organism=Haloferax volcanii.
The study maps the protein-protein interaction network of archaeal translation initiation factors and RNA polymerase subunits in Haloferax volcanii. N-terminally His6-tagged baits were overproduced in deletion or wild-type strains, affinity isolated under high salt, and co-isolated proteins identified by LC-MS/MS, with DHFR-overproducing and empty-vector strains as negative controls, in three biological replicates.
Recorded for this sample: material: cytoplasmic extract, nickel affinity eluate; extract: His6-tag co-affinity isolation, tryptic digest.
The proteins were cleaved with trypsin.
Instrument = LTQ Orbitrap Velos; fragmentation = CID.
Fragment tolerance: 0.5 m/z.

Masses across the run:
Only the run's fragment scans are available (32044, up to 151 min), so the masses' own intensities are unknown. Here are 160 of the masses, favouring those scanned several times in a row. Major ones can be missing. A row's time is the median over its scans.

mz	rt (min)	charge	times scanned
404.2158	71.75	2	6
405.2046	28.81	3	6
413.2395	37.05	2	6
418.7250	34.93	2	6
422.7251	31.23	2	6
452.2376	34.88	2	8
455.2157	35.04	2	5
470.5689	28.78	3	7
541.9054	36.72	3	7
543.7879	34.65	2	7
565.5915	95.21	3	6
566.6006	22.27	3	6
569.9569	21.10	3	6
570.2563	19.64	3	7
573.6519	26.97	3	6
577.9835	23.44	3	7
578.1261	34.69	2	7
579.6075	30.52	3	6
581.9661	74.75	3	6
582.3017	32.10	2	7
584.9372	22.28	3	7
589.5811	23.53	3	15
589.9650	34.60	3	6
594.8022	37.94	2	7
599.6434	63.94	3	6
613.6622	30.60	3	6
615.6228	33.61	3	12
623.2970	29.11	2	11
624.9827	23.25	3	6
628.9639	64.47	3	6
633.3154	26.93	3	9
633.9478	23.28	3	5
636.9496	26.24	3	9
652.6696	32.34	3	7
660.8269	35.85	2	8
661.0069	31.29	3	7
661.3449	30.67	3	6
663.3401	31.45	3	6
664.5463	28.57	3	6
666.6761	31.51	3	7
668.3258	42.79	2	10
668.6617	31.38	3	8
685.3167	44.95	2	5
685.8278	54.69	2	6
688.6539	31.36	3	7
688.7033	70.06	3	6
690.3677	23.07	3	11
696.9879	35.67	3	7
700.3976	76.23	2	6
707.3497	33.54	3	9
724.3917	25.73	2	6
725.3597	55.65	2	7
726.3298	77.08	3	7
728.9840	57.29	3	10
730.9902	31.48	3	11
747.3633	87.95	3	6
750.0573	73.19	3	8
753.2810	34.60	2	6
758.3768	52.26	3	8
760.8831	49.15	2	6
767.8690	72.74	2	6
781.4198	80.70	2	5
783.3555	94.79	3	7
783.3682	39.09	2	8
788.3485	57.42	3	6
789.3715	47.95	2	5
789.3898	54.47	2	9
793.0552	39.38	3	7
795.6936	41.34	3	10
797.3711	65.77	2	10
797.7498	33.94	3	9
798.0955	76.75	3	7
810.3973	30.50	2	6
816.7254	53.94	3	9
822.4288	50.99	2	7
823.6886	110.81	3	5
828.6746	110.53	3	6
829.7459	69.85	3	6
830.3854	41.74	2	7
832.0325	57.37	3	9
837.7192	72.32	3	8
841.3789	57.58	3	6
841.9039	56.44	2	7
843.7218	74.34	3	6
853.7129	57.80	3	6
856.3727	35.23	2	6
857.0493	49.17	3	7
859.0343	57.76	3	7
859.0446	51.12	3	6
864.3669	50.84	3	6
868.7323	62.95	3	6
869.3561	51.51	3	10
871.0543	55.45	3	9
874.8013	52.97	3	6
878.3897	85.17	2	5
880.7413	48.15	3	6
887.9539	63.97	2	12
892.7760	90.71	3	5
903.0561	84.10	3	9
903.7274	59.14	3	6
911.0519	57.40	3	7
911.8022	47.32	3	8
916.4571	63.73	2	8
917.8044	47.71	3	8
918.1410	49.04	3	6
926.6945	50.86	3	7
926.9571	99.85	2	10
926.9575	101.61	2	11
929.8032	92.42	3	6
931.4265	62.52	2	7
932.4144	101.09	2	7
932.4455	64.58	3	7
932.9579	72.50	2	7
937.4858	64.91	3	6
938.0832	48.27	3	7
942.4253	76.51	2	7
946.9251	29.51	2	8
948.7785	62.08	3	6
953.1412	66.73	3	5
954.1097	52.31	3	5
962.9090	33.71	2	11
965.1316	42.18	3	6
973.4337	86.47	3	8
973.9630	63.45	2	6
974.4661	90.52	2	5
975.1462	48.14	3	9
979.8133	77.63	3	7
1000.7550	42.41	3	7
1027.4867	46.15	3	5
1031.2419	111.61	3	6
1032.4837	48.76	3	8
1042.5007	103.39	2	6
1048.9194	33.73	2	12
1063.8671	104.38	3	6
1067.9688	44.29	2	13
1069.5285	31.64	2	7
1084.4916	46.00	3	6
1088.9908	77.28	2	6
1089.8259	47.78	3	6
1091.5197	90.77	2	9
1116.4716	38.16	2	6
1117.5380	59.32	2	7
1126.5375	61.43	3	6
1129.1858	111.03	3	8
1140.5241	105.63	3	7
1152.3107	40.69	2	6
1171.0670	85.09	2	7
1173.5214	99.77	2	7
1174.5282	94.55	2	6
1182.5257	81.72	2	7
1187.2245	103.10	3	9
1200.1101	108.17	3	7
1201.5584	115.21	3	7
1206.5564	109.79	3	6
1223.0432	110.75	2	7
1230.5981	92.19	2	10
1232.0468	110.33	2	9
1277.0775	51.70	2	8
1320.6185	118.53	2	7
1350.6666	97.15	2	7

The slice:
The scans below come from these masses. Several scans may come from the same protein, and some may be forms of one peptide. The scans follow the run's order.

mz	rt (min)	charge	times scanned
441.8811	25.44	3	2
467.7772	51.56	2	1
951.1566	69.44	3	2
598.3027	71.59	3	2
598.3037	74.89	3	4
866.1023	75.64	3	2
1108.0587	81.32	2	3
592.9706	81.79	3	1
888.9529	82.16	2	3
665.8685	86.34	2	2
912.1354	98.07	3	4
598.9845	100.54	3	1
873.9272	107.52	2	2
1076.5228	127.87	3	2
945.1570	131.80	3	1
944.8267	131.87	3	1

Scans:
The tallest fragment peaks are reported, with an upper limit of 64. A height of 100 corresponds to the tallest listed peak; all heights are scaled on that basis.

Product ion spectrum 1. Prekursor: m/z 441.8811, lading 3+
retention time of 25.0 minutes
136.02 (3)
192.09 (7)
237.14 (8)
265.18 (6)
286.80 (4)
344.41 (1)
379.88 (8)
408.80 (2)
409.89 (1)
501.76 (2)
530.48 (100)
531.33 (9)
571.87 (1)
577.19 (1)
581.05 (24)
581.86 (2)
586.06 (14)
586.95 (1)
Peptide matches:
1. YTGEDADQLRR	99%
Fragment assignments: 530.48 (y9++), 581.05 (y10++), 379.88 (y6++), 237.14 (a2), 265.18 (b2), 286.80 (y4++), 501.76 (y8++)

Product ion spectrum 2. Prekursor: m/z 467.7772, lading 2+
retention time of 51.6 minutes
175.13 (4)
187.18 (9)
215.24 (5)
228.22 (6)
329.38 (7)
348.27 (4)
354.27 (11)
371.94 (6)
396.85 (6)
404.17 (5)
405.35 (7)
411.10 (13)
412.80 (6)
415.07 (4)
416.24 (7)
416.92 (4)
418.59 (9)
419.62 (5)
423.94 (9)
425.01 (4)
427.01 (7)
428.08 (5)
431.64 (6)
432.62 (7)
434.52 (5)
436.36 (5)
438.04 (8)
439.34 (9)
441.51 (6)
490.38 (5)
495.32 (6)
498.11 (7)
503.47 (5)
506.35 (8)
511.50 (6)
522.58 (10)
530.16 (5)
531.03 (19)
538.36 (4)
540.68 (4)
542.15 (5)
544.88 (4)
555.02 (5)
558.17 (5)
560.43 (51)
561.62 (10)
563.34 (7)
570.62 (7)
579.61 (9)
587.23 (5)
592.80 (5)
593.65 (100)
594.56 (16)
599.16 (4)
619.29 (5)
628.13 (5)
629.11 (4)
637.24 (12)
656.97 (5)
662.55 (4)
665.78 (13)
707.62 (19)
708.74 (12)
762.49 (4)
Peptide matches:
1. GGLFGSLKR	99%
Fragment assignments: 560.43 (y5), 707.62 (y6), 411.10 (y7++), 354.27 (y6++), 561.62 (y5 13C), 439.34 (y8++), 228.22 (b3), 503.47 (y4), 175.13 (y1)

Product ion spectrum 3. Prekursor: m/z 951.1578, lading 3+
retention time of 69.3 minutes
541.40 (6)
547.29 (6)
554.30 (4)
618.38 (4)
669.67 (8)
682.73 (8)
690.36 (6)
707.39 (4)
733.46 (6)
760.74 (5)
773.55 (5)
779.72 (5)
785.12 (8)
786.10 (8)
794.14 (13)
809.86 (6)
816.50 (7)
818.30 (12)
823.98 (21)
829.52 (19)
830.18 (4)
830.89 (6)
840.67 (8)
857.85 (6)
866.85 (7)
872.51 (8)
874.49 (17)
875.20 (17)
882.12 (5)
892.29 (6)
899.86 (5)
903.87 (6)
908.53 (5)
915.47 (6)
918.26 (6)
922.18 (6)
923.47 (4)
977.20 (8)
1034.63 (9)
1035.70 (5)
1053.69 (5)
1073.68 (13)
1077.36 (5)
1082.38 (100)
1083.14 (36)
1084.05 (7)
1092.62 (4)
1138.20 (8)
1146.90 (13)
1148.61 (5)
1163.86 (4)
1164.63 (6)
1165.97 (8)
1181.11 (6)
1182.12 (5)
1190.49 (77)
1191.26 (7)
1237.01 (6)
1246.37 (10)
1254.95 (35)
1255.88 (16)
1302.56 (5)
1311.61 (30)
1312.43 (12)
Peptide matches:
1. MVIESEPIGIVKMSNETGYPHHKVR	90%
Fragment assignments: 1082.38 (y19++), 1190.49 (y21++), 1254.95 (y22++), 1311.61 (y23++), 874.49 (y23+++), 794.14 (y21+++), 1146.90 (y20++), 669.67 (y11++), 977.20 (y17++), 773.55 (y6)

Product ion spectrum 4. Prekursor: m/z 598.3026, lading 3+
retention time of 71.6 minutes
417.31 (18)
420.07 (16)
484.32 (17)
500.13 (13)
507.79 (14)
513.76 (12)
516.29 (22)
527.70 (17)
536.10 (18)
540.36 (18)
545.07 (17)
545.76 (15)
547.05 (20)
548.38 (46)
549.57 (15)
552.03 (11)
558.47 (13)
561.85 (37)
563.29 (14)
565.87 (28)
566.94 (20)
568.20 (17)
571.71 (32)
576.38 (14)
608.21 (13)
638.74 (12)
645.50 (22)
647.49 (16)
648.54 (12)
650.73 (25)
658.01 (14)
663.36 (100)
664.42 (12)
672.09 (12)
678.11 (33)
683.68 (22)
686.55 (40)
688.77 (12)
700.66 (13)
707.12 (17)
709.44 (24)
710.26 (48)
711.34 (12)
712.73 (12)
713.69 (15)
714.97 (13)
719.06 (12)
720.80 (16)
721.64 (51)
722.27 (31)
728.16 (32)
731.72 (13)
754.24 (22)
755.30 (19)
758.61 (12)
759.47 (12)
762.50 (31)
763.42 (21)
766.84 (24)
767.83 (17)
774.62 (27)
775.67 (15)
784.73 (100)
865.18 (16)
Peptide matches:
1. M(+15.99)IDRLEKEVDMLER	99%
Fragment assignments: 663.36 (y5), 548.38 (y4), 762.50 (y6), 565.87 (b9++ or y9-H2O++), 709.44 (y11++), 417.31 (y3), 549.57 (y4 13C), 664.42 (y5 13C)

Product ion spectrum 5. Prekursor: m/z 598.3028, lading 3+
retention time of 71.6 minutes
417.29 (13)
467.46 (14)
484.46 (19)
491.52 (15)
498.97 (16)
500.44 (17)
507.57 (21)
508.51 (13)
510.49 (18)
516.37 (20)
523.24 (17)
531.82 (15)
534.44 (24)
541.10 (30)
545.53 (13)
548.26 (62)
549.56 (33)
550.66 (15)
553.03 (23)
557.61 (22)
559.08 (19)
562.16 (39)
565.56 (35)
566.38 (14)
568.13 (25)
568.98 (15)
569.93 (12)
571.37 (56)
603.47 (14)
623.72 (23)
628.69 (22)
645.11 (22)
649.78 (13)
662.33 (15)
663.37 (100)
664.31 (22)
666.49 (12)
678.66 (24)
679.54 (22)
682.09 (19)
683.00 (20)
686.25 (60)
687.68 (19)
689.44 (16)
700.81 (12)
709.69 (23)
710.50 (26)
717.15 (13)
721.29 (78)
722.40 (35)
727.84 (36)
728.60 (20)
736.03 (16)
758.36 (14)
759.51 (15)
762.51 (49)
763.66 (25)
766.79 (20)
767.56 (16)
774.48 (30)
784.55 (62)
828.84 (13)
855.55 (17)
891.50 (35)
The same precursor as scan 4 and at about the same time. Shared peaks include scan 4's y3, y4, y5, y6 and y11++.
Peptide matches:
1. M(+15.99)IDRLEKEVDMLER	99%
Fragment assignments: 663.37 (y5), 548.26 (y4), 762.51 (y6), 891.50 (y7), 549.56 (y13+++), 774.48 (b6), 763.66 (y6 13C), 709.69 (y11++), 664.31 (y5 13C), 516.37 (b8++), 510.49 (y8++), 417.29 (y3)

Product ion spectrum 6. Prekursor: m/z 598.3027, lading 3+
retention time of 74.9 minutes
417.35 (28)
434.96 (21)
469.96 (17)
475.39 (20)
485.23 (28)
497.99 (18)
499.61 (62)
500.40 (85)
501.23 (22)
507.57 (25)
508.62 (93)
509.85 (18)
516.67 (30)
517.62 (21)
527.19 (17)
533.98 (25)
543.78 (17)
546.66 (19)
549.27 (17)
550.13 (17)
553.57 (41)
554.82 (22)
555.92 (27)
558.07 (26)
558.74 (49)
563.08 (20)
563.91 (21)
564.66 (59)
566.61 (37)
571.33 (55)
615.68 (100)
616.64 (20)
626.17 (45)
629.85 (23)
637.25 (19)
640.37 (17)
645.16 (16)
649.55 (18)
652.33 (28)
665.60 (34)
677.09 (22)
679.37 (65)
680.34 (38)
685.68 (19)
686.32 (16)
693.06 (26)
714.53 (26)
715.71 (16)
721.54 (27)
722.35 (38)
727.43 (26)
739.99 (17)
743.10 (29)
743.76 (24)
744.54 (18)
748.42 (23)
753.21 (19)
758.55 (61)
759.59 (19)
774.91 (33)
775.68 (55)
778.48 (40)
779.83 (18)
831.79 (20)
Peptide matches:
1. MIDRLEKEVDM(+15.99)LER	99%
Fragment assignments: 615.68 (b10++), 508.62 (b8++), 679.37 (y5), 758.55 (b6), 778.48 (y6), 774.91 (y12++), 417.35 (y3), 558.07 (b9++), 831.79 (y13++), 759.59 (b6 13C)

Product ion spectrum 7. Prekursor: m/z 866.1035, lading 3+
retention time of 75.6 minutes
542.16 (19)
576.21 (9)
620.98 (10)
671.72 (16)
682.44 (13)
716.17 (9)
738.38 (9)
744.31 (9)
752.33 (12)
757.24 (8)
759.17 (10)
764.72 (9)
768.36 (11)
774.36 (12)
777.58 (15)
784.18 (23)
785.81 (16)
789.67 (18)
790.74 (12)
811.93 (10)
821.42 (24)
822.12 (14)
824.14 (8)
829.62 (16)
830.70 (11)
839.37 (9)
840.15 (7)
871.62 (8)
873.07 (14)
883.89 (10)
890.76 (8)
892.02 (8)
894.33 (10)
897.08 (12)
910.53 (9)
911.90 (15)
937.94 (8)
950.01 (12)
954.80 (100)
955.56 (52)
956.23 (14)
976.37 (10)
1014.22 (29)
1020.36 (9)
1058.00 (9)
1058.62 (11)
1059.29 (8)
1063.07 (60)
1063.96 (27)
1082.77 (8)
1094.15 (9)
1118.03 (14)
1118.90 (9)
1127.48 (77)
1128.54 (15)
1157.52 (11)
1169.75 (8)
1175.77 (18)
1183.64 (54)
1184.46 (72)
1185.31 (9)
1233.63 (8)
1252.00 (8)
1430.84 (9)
Relative to scan 3, this peptide measures about 255.16 Da lighter. Shifted by that mass, divided by the ion's charge: that scan's y19++ to 954.80 (y17++ here), y22++ to 1127.48 (y20++ here), y23++ to 1183.64 (y21++ here), y23+++ to 789.67 (y21+++ here).
Peptide matches:
1. MVIESEPIGIVKMSNETGYPHHK	99%
Fragment assignments: 954.80 (y17++), 1127.48 (y20++), 1183.64 (y21++), 789.67 (y21+++), 768.36 (b7-H2O), 1157.52 (b21++), 839.37 (y7), 764.72 (y13++), 738.38 (y6), 1233.63 (y22++), 1169.75 (y10)

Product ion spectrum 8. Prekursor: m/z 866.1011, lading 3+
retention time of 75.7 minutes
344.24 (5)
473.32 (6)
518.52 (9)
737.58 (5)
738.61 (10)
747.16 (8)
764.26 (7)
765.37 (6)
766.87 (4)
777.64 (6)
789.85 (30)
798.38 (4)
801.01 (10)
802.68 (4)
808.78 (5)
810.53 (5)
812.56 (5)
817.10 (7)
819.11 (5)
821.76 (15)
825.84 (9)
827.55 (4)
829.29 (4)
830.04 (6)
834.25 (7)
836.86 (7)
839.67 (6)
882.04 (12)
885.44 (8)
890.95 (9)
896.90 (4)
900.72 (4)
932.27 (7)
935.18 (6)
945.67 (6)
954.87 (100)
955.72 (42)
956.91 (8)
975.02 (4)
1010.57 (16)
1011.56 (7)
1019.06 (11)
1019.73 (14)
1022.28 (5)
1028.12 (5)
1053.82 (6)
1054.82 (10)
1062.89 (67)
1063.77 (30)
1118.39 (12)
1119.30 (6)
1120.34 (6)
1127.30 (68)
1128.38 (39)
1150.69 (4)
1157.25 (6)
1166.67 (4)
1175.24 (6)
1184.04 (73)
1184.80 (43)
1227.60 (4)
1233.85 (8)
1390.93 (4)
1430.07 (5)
The same precursor as scan 7 and at about the same time. Shared peaks include that scan's b21++, y6, y7, y17++, y20++, y21++ and y21+++.
Peptide matches:
1. MVIESEPIGIVKMSNETGYPHHK	99%
Fragment assignments: 954.87 (y17++), 1184.04 (y21++), 1127.30 (y20++), 1062.89 (y19++), 789.85 (y21+++), 1118.39 (y20-H2O++), 1019.06 (y18++), 738.61 (y6), 518.52 (y4), 839.67 (y7), 1157.25 (b21++), 473.32 (b4), 344.24 (b3)

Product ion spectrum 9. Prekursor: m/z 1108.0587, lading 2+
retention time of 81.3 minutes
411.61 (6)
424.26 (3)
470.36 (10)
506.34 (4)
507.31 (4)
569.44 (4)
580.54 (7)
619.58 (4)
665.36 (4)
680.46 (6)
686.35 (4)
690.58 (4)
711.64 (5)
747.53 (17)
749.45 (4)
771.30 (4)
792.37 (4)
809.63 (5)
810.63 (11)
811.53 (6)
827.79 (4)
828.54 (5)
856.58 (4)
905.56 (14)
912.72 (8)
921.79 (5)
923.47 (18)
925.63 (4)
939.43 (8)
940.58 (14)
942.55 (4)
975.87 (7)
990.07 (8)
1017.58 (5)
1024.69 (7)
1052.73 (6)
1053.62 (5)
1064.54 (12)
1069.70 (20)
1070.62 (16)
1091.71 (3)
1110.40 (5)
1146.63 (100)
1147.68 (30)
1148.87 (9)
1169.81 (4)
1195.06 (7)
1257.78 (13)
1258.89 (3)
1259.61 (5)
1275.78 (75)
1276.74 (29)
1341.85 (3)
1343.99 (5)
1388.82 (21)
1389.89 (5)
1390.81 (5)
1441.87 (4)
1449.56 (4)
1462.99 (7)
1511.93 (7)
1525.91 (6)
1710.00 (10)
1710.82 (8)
Peptide matches:
1. VLEEENLIEPSSQGAITTER	90%
Fragment assignments: 1146.63 (y11), 1275.78 (y12), 1147.68 (y11 13C), 1276.74 (y12 13C), 1388.82 (y13), 1069.70 (b9), 923.47 (b8-NH3), 747.53 (y7), 1070.62 (b9 13C), 940.58 (b8), 1257.78 (y12-H2O), 810.63 (b7-NH3), 1710.00 (b16), 1710.82 (b16 13C), 912.72 (a8), 1525.91 (b14), 811.53 (b7-NH3 13C), 1052.73 (b9-NH3), 809.63 (b7-H2O), 1389.89 (y13 13C), 1053.62 (b9-NH3 13C), 690.58 (y6), 619.58 (y5), 506.34 (y4), 1258.89 (y12-H2O 13C)

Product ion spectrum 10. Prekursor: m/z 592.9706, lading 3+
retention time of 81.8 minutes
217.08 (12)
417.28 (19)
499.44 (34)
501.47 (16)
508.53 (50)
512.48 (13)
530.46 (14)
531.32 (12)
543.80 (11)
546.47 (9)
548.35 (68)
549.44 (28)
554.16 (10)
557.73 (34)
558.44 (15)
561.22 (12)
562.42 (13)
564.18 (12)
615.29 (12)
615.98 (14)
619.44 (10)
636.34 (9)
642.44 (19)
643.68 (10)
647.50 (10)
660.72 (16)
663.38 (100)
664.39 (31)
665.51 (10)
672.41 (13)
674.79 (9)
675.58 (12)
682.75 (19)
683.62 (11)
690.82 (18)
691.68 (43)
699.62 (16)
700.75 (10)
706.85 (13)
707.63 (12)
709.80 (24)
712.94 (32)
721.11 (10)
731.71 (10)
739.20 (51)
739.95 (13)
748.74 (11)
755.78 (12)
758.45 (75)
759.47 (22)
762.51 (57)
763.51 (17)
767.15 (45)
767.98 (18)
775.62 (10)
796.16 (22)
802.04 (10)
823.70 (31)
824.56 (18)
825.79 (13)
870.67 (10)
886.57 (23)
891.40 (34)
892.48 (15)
Relative to scan 4, the neutral mass is about 16.00 Da lighter. Shared peaks include that scan's y3, y4, y5 and y6.
Peptide matches:
1. MIDRLEKEVDMLER	99%
Fragment assignments: 663.38 (y5), 758.45 (b6), 548.35 (y4), 762.51 (y6), 508.53 (b8++), 767.15 (y12++), 891.40 (y7), 499.44 (b8-H2O++), 557.73 (b9++), 664.39 (y5 13C), 823.70 (y13++), 549.44 (y4 13C), 886.57 (b7), 759.47 (b6 13C), 417.28 (y3), 763.51 (y6 13C), 892.48 (y7 13C), 615.29 (b10++), 802.04 (b13++)

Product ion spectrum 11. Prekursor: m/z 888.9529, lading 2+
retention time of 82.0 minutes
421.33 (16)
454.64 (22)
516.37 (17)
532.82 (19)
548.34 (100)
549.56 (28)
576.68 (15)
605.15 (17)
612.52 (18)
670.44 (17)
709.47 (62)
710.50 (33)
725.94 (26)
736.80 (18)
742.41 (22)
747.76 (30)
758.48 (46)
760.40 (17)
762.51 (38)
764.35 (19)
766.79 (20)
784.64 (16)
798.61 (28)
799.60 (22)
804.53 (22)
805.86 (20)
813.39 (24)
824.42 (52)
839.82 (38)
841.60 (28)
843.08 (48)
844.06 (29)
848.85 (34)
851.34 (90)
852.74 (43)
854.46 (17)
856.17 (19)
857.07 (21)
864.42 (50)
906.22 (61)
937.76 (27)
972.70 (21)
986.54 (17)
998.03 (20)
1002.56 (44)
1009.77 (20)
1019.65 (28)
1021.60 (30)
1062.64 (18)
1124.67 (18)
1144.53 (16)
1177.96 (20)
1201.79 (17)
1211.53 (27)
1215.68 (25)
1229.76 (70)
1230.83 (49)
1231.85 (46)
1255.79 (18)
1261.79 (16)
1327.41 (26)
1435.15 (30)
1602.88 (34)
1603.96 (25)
The same neutral mass as scan 10, at another charge and at about the same time. Shared peaks include that scan's b6, y4 and y6.
Peptide matches:
1. MIDRLEKEVDMLER	99%
Fragment assignments: 548.34 (y4), 1229.76 (b10), 709.47 (y11++), 1230.83 (b10 13C), 758.48 (b6), 762.51 (y6), 1602.88 (b13), 1019.65 (y8), 1603.96 (b13 13C), 612.52 (b5-NH3), 516.37 (b4), 1261.79 (y10)

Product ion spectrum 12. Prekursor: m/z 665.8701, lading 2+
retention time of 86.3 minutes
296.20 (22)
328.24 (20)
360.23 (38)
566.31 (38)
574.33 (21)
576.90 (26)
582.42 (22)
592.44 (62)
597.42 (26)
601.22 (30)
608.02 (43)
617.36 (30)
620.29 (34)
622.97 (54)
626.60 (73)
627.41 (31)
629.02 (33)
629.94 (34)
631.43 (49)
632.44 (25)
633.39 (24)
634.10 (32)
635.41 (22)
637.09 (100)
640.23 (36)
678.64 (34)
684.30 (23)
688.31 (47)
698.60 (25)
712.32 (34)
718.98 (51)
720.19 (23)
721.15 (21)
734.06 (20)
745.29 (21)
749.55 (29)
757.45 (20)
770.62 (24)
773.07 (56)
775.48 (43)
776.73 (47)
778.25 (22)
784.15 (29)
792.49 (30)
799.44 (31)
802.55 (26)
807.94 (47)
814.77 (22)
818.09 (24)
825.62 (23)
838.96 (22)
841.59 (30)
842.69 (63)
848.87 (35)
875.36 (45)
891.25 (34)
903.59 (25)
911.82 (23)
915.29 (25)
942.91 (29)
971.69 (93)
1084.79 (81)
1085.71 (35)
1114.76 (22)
Peptide matches:
1. M(+15.99)VIESEPIGIVK	99%
Fragment assignments: 971.69 (y9), 1084.79 (y10), 626.60 (y6), 842.69 (y8), 592.44 (y11++), 360.23 (b3), 627.41 (y6 13C), 802.55 (b7), 825.62 (y8-NH3)

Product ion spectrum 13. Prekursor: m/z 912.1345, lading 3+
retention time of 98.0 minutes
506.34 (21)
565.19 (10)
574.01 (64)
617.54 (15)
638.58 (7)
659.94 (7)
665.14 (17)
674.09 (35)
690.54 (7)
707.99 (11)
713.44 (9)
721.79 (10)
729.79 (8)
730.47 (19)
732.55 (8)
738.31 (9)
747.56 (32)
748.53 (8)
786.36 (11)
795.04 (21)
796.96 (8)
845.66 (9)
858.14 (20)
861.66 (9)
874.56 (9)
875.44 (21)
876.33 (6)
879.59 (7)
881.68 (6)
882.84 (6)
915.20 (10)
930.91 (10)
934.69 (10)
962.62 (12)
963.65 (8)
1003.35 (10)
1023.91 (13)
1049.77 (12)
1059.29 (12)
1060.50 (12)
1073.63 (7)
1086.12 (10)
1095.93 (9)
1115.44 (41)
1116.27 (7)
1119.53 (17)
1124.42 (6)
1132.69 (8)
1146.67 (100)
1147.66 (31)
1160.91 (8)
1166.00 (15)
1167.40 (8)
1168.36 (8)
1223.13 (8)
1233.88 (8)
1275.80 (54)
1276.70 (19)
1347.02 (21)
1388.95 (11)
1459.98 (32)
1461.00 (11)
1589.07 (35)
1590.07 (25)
Compared with scan 9, this peptide measures about 519.28 Da heavier. The peaks in common include that scan's y4, y6, y7, y11, y12 and y13. Moved by the same mass: scan 9's b8 to 1459.98 (b12 here), b9 to 1589.07 (b13 here).
Peptide matches:
1. YSLRVLEEENLIEPSSQGAITTER	99%
Fragment assignments: 1146.67 (y11), 574.01 (y11++), 1275.80 (y12), 1115.44 (b20++), 674.09 (b11++), 1589.07 (b13), 1459.98 (b12), 747.56 (y7), 1147.66 (y11 13C), 1590.07 (b13 13C), 795.04 (b13++), 1347.02 (b11), 506.34 (y4), 875.44 (y8), 858.14 (y23+++), 730.47 (b12++ or y7-NH3), 1276.70 (y12 13C), 1119.53 (b9), 617.54 (b10++), 1166.00 (b21++), 1049.77 (y10), 962.62 (y9), 1388.95 (y13), 786.36 (b13-H2O++), 1461.00 (b12 13C), 721.79 (b12-H2O++), 930.91 (b16++), 861.66 (b7), 963.65 (y9 13C), 748.53 (y7 13C), 732.55 (b6), 690.54 (y6), 638.58 (y12++), 876.33 (y8 13C)

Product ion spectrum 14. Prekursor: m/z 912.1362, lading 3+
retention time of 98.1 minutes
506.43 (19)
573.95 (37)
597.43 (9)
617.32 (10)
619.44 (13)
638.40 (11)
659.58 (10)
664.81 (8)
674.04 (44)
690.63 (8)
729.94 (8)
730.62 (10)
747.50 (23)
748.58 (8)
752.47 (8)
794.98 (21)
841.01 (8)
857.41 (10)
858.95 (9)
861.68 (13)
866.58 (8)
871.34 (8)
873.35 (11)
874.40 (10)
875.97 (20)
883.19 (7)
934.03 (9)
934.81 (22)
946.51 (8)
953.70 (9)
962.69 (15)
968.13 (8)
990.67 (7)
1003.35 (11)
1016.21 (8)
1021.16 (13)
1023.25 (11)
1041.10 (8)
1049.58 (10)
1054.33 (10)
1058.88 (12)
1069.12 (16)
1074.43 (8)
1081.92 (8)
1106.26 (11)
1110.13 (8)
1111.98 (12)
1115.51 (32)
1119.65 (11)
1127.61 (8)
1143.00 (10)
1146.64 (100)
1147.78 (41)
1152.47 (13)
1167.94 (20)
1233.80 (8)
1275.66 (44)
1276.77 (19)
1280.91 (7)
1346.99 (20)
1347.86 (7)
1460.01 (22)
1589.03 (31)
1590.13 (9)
The same precursor as scan 13 and at about the same time. The peaks in common include that scan's y6, y7, y9, y10, y11, y11++, y12 and y12++.
Peptide matches:
1. YSLRVLEEENLIEPSSQGAITTER	99%
Fragment assignments: 1146.64 (y11), 1275.66 (y12), 674.04 (b11++), 1147.78 (y11 13C), 573.95 (y11++), 1115.51 (b20++), 1589.03 (b13), 747.50 (y7), 1460.01 (b12), 794.98 (b13++), 1346.99 (b11), 506.43 (y4), 1276.77 (y12 13C), 962.69 (y9), 619.44 (y5 or b5), 861.68 (b7), 1058.88 (y19++ or b19++), 1119.65 (b9), 1023.25 (b18++), 638.40 (y12++), 873.35 (y16++), 1106.26 (b20-H2O++), 1049.58 (y10), 730.62 (b12++), 1590.13 (b13 13C), 748.58 (y7 13C), 1233.80 (b10), 690.63 (y6), 1280.91 (b23++), 990.67 (b8), 1347.86 (b11 13C)

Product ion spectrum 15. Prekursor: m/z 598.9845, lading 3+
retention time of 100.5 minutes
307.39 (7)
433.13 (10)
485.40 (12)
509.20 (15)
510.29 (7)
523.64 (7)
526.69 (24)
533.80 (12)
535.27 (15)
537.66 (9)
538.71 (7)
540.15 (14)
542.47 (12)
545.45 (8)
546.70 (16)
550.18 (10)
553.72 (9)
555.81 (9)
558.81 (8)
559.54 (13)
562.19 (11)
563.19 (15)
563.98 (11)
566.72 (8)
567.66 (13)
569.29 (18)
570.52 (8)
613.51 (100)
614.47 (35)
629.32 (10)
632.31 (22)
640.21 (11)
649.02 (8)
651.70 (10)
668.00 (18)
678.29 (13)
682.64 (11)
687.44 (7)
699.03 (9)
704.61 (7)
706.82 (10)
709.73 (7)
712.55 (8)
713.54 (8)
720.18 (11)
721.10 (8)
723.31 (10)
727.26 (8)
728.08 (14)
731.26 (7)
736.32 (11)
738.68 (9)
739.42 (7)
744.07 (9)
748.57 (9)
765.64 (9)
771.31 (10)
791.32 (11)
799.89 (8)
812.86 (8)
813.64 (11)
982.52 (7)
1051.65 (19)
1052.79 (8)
Peptide matches:
1. VAPDHDAYLSLPELVR	99%
Fragment assignments: 613.51 (y5), 614.47 (y5 13C), 535.27 (b10++), 706.82 (y12++), 545.45 (y9++), 812.86 (y14++), 982.52 (b9), 307.39 (y5++)

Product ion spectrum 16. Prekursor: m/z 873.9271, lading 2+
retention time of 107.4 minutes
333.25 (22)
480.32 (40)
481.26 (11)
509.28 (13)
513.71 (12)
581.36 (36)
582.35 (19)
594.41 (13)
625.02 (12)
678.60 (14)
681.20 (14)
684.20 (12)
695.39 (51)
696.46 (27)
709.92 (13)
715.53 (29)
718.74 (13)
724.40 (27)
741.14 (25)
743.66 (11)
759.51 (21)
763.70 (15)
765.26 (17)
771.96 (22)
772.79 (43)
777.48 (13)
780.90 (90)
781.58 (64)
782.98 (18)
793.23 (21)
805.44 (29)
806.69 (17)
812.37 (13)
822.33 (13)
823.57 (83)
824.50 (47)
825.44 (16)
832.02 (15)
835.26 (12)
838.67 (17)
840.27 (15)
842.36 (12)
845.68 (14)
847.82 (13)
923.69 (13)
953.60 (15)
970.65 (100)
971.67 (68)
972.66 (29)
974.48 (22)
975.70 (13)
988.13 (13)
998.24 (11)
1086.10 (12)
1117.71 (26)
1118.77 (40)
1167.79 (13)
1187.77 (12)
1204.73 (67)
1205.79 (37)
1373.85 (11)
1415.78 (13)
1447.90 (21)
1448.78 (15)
Peptide matches:
1. SVLGGESFFQNTFSAR	99%
Fragment assignments: 970.65 (y8), 780.90 (y14++), 823.57 (y7), 971.67 (y8 13C), 1204.73 (y10), 695.39 (y6), 824.50 (y7 13C), 480.32 (y4), 1205.79 (y10 13C), 581.36 (y5), 805.44 (y7-H2O), 696.46 (y6 13C), 724.40 (y13++), 1117.71 (y9), 333.25 (y3), 1447.90 (y13), 759.51 (b8-H2O), 1448.78 (y13 13C), 953.60 (y8-NH3), 777.48 (b8), 1187.77 (y10-NH3), 1373.85 (y12-NH3), 481.26 (y4 13C)

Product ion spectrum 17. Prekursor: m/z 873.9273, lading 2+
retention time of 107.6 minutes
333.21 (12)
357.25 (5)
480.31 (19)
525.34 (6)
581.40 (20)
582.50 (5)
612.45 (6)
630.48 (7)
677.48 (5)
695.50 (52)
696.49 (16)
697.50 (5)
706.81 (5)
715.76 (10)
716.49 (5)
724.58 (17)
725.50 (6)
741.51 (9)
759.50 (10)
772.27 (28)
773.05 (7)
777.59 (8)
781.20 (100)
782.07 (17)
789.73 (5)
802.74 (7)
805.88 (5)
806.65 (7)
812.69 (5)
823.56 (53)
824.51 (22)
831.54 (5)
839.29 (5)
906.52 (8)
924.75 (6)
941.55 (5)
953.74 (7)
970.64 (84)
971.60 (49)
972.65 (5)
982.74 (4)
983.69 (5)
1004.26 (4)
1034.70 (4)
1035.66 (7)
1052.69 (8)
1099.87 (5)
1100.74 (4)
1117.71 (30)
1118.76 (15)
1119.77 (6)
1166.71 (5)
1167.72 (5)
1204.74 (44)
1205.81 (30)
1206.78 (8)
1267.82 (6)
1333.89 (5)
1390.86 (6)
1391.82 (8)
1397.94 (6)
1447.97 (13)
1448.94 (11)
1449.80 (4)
Same precursor as scan 16 and at about the same time. Recurring here: scan 16's y6, y7, y8, y9, y10, y13, y13++ and y14++.
Peptide matches:
1. SVLGGESFFQNTFSAR	99%
Fragment assignments: 781.20 (y14++), 970.64 (y8), 823.56 (y7), 695.50 (y6), 971.60 (y8 13C), 1204.74 (y10), 1205.81 (y10 13C), 1117.71 (y9), 772.27 (y14-H2O++), 824.51 (y7 13C), 581.40 (y5), 480.31 (y4), 724.58 (y13++), 696.49 (y6 13C), 1118.76 (y9 13C), 1447.97 (y13), 333.21 (y3), 1448.94 (y13 13C), 759.50 (b8-H2O), 715.76 (y13-H2O++), 1052.69 (b10), 906.52 (b9-H2O), 777.59 (b8), 630.48 (b7), 1035.66 (b10-NH3), 612.45 (b7-H2O), 525.34 (b6-H2O), 1390.86 (y12), 1267.82 (b12), 677.48 (y6-H2O), 357.25 (b4), 1333.89 (y11), 582.50 (y5 13C), 1166.71 (b11), 1034.70 (b10-H2O)

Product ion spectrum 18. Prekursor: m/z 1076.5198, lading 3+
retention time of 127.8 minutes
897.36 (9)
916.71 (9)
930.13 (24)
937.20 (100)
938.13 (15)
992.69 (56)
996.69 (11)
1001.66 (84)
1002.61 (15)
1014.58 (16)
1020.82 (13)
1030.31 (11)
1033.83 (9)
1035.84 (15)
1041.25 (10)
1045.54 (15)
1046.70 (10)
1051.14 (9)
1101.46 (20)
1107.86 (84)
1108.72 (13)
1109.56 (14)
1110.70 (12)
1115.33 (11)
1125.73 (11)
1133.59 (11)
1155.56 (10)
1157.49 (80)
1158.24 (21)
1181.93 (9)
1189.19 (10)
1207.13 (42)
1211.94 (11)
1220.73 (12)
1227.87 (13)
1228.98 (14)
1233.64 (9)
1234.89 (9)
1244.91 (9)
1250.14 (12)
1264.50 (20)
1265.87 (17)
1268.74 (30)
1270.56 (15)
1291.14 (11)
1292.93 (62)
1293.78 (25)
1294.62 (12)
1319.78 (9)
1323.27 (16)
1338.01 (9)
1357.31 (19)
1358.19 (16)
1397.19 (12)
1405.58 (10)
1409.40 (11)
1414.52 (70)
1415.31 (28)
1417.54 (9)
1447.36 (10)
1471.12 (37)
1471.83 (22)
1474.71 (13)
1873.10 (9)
Peptide matches:
1. TWINEGDVVLVEPWDWQDEKANIEWR	99%
Fragment assignments: 937.20 (y14++), 1001.66 (y15++), 1107.86 (y17++), 1157.49 (y18++), 1414.52 (y23++), 1292.93 (y21++), 992.69 (y15-H2O++), 1471.12 (y24++), 1264.50 (y20++), 1357.31 (y22++), 1014.58 (b9), 1270.56 (y10-H2O), 1045.54 (y8), 1109.56 (b10-H2O), 1474.71 (y11), 1110.70 (b10-H2O 13C), 1220.73 (b20++), 1046.70 (y8 13C), 897.36 (b8-H2O), 1051.14 (y16++)

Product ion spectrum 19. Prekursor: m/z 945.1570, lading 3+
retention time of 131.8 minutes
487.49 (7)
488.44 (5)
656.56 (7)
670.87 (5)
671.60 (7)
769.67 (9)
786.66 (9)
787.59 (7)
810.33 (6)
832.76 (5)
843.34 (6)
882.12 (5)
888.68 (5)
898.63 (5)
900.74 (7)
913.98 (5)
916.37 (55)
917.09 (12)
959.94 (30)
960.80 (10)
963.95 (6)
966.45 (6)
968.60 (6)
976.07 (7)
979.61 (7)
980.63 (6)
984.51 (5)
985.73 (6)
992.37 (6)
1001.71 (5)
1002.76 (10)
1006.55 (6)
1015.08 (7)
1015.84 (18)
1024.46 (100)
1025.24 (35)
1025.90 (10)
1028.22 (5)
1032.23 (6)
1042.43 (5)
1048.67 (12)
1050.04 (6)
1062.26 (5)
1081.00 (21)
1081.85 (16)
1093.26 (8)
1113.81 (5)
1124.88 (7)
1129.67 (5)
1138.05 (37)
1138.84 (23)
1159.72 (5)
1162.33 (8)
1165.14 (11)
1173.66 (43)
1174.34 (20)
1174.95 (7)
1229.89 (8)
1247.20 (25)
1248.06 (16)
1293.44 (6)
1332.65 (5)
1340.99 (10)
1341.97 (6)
Peptide matches: unknown

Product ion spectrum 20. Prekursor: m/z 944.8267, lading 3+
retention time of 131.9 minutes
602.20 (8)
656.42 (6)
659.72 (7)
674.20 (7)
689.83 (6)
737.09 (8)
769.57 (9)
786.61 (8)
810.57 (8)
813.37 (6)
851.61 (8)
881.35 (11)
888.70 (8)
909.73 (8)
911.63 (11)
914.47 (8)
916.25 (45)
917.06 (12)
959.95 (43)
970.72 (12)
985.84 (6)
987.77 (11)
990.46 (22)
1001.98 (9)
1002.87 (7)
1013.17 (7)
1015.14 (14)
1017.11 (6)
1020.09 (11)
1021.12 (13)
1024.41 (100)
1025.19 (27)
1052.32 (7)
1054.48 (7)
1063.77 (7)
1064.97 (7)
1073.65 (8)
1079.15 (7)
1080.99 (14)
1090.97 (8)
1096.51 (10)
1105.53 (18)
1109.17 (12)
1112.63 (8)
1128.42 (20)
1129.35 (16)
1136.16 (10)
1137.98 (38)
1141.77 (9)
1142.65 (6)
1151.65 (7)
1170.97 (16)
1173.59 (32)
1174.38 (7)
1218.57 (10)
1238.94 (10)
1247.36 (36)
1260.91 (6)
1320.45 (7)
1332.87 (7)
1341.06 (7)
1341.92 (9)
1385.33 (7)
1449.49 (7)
Peptide matches:
1. AVGLFANIESPDFMPELISKADAQLR	90%
Fragment assignments: 1024.41 (y18++), 916.25 (y16++), 959.95 (y17++), 1137.98 (y20++), 1173.59 (b22++ or y21++), 1015.14 (y18-H2O++), 1080.99 (y19++ or b20++), 786.61 (b8 or b15-H2O++), 602.20 (y5)

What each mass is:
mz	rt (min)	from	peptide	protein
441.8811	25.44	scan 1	YTGEDADQLRR	tif1A2
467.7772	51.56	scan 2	GGLFGSLKR	TIGR00266 family protein (A0A8T5C1X0)
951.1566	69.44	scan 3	MVIESEPIGIVKMSNETGYPHHKVR	HTH domain protein (A0A558G883)
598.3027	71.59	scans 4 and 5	M(+15.99)IDRLEKEVDMLER	HTH domain protein (A0A558G883)
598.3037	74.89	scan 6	MIDRLEKEVDM(+15.99)LER	HTH domain protein (A0A558G883)
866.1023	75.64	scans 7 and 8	MVIESEPIGIVKMSNETGYPHHK	HTH domain protein (A0A558G883)
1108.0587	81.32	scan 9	VLEEENLIEPSSQGAITTER	HTH domain protein (A0A558G883)
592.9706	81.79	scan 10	MIDRLEKEVDMLER	HTH domain protein (A0A558G883)
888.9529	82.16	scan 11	MIDRLEKEVDMLER	HTH domain protein (A0A558G883)
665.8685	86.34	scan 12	M(+15.99)VIESEPIGIVK	HTH domain protein (A0A558G883)
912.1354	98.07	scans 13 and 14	YSLRVLEEENLIEPSSQGAITTER	HTH domain protein (A0A558G883)
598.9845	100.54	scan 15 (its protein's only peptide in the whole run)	VAPDHDAYLSLPELVR	Aldo/keto reductase (A0A558GBP7) (rests on one peptide)
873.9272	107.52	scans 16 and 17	SVLGGESFFQNTFSAR	TIGR00266 family protein (A0A8T5C1X0)
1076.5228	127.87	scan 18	TWINEGDVVLVEPWDWQDEKANIEWR	tif1A2
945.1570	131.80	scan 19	unlabelled	-
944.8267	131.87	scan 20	AVGLFANIESPDFMPELISKADAQLR	rpl10

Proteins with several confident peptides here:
- Scans 1 and 18: 2 peptides of Translation initiation factor 1A (tif1A2, D4GRU5). These scans cover residues 53-89 of its 94 residues.
- Scans 2, 16 and 17: 2 peptides of TIGR00266 family protein (JK351_07530, A0A8T5C1X0). These scans cover residues 46-70 of its 225 residues.
- Scans 3, 4, 5, 6, 7, 8, 9, 10, 11, 12, 13 and 14: 6 peptides of HTH domain protein (FQA18_14470, A0A558G883). These scans cover residues 1-14 and 21-69 of its 101 residues.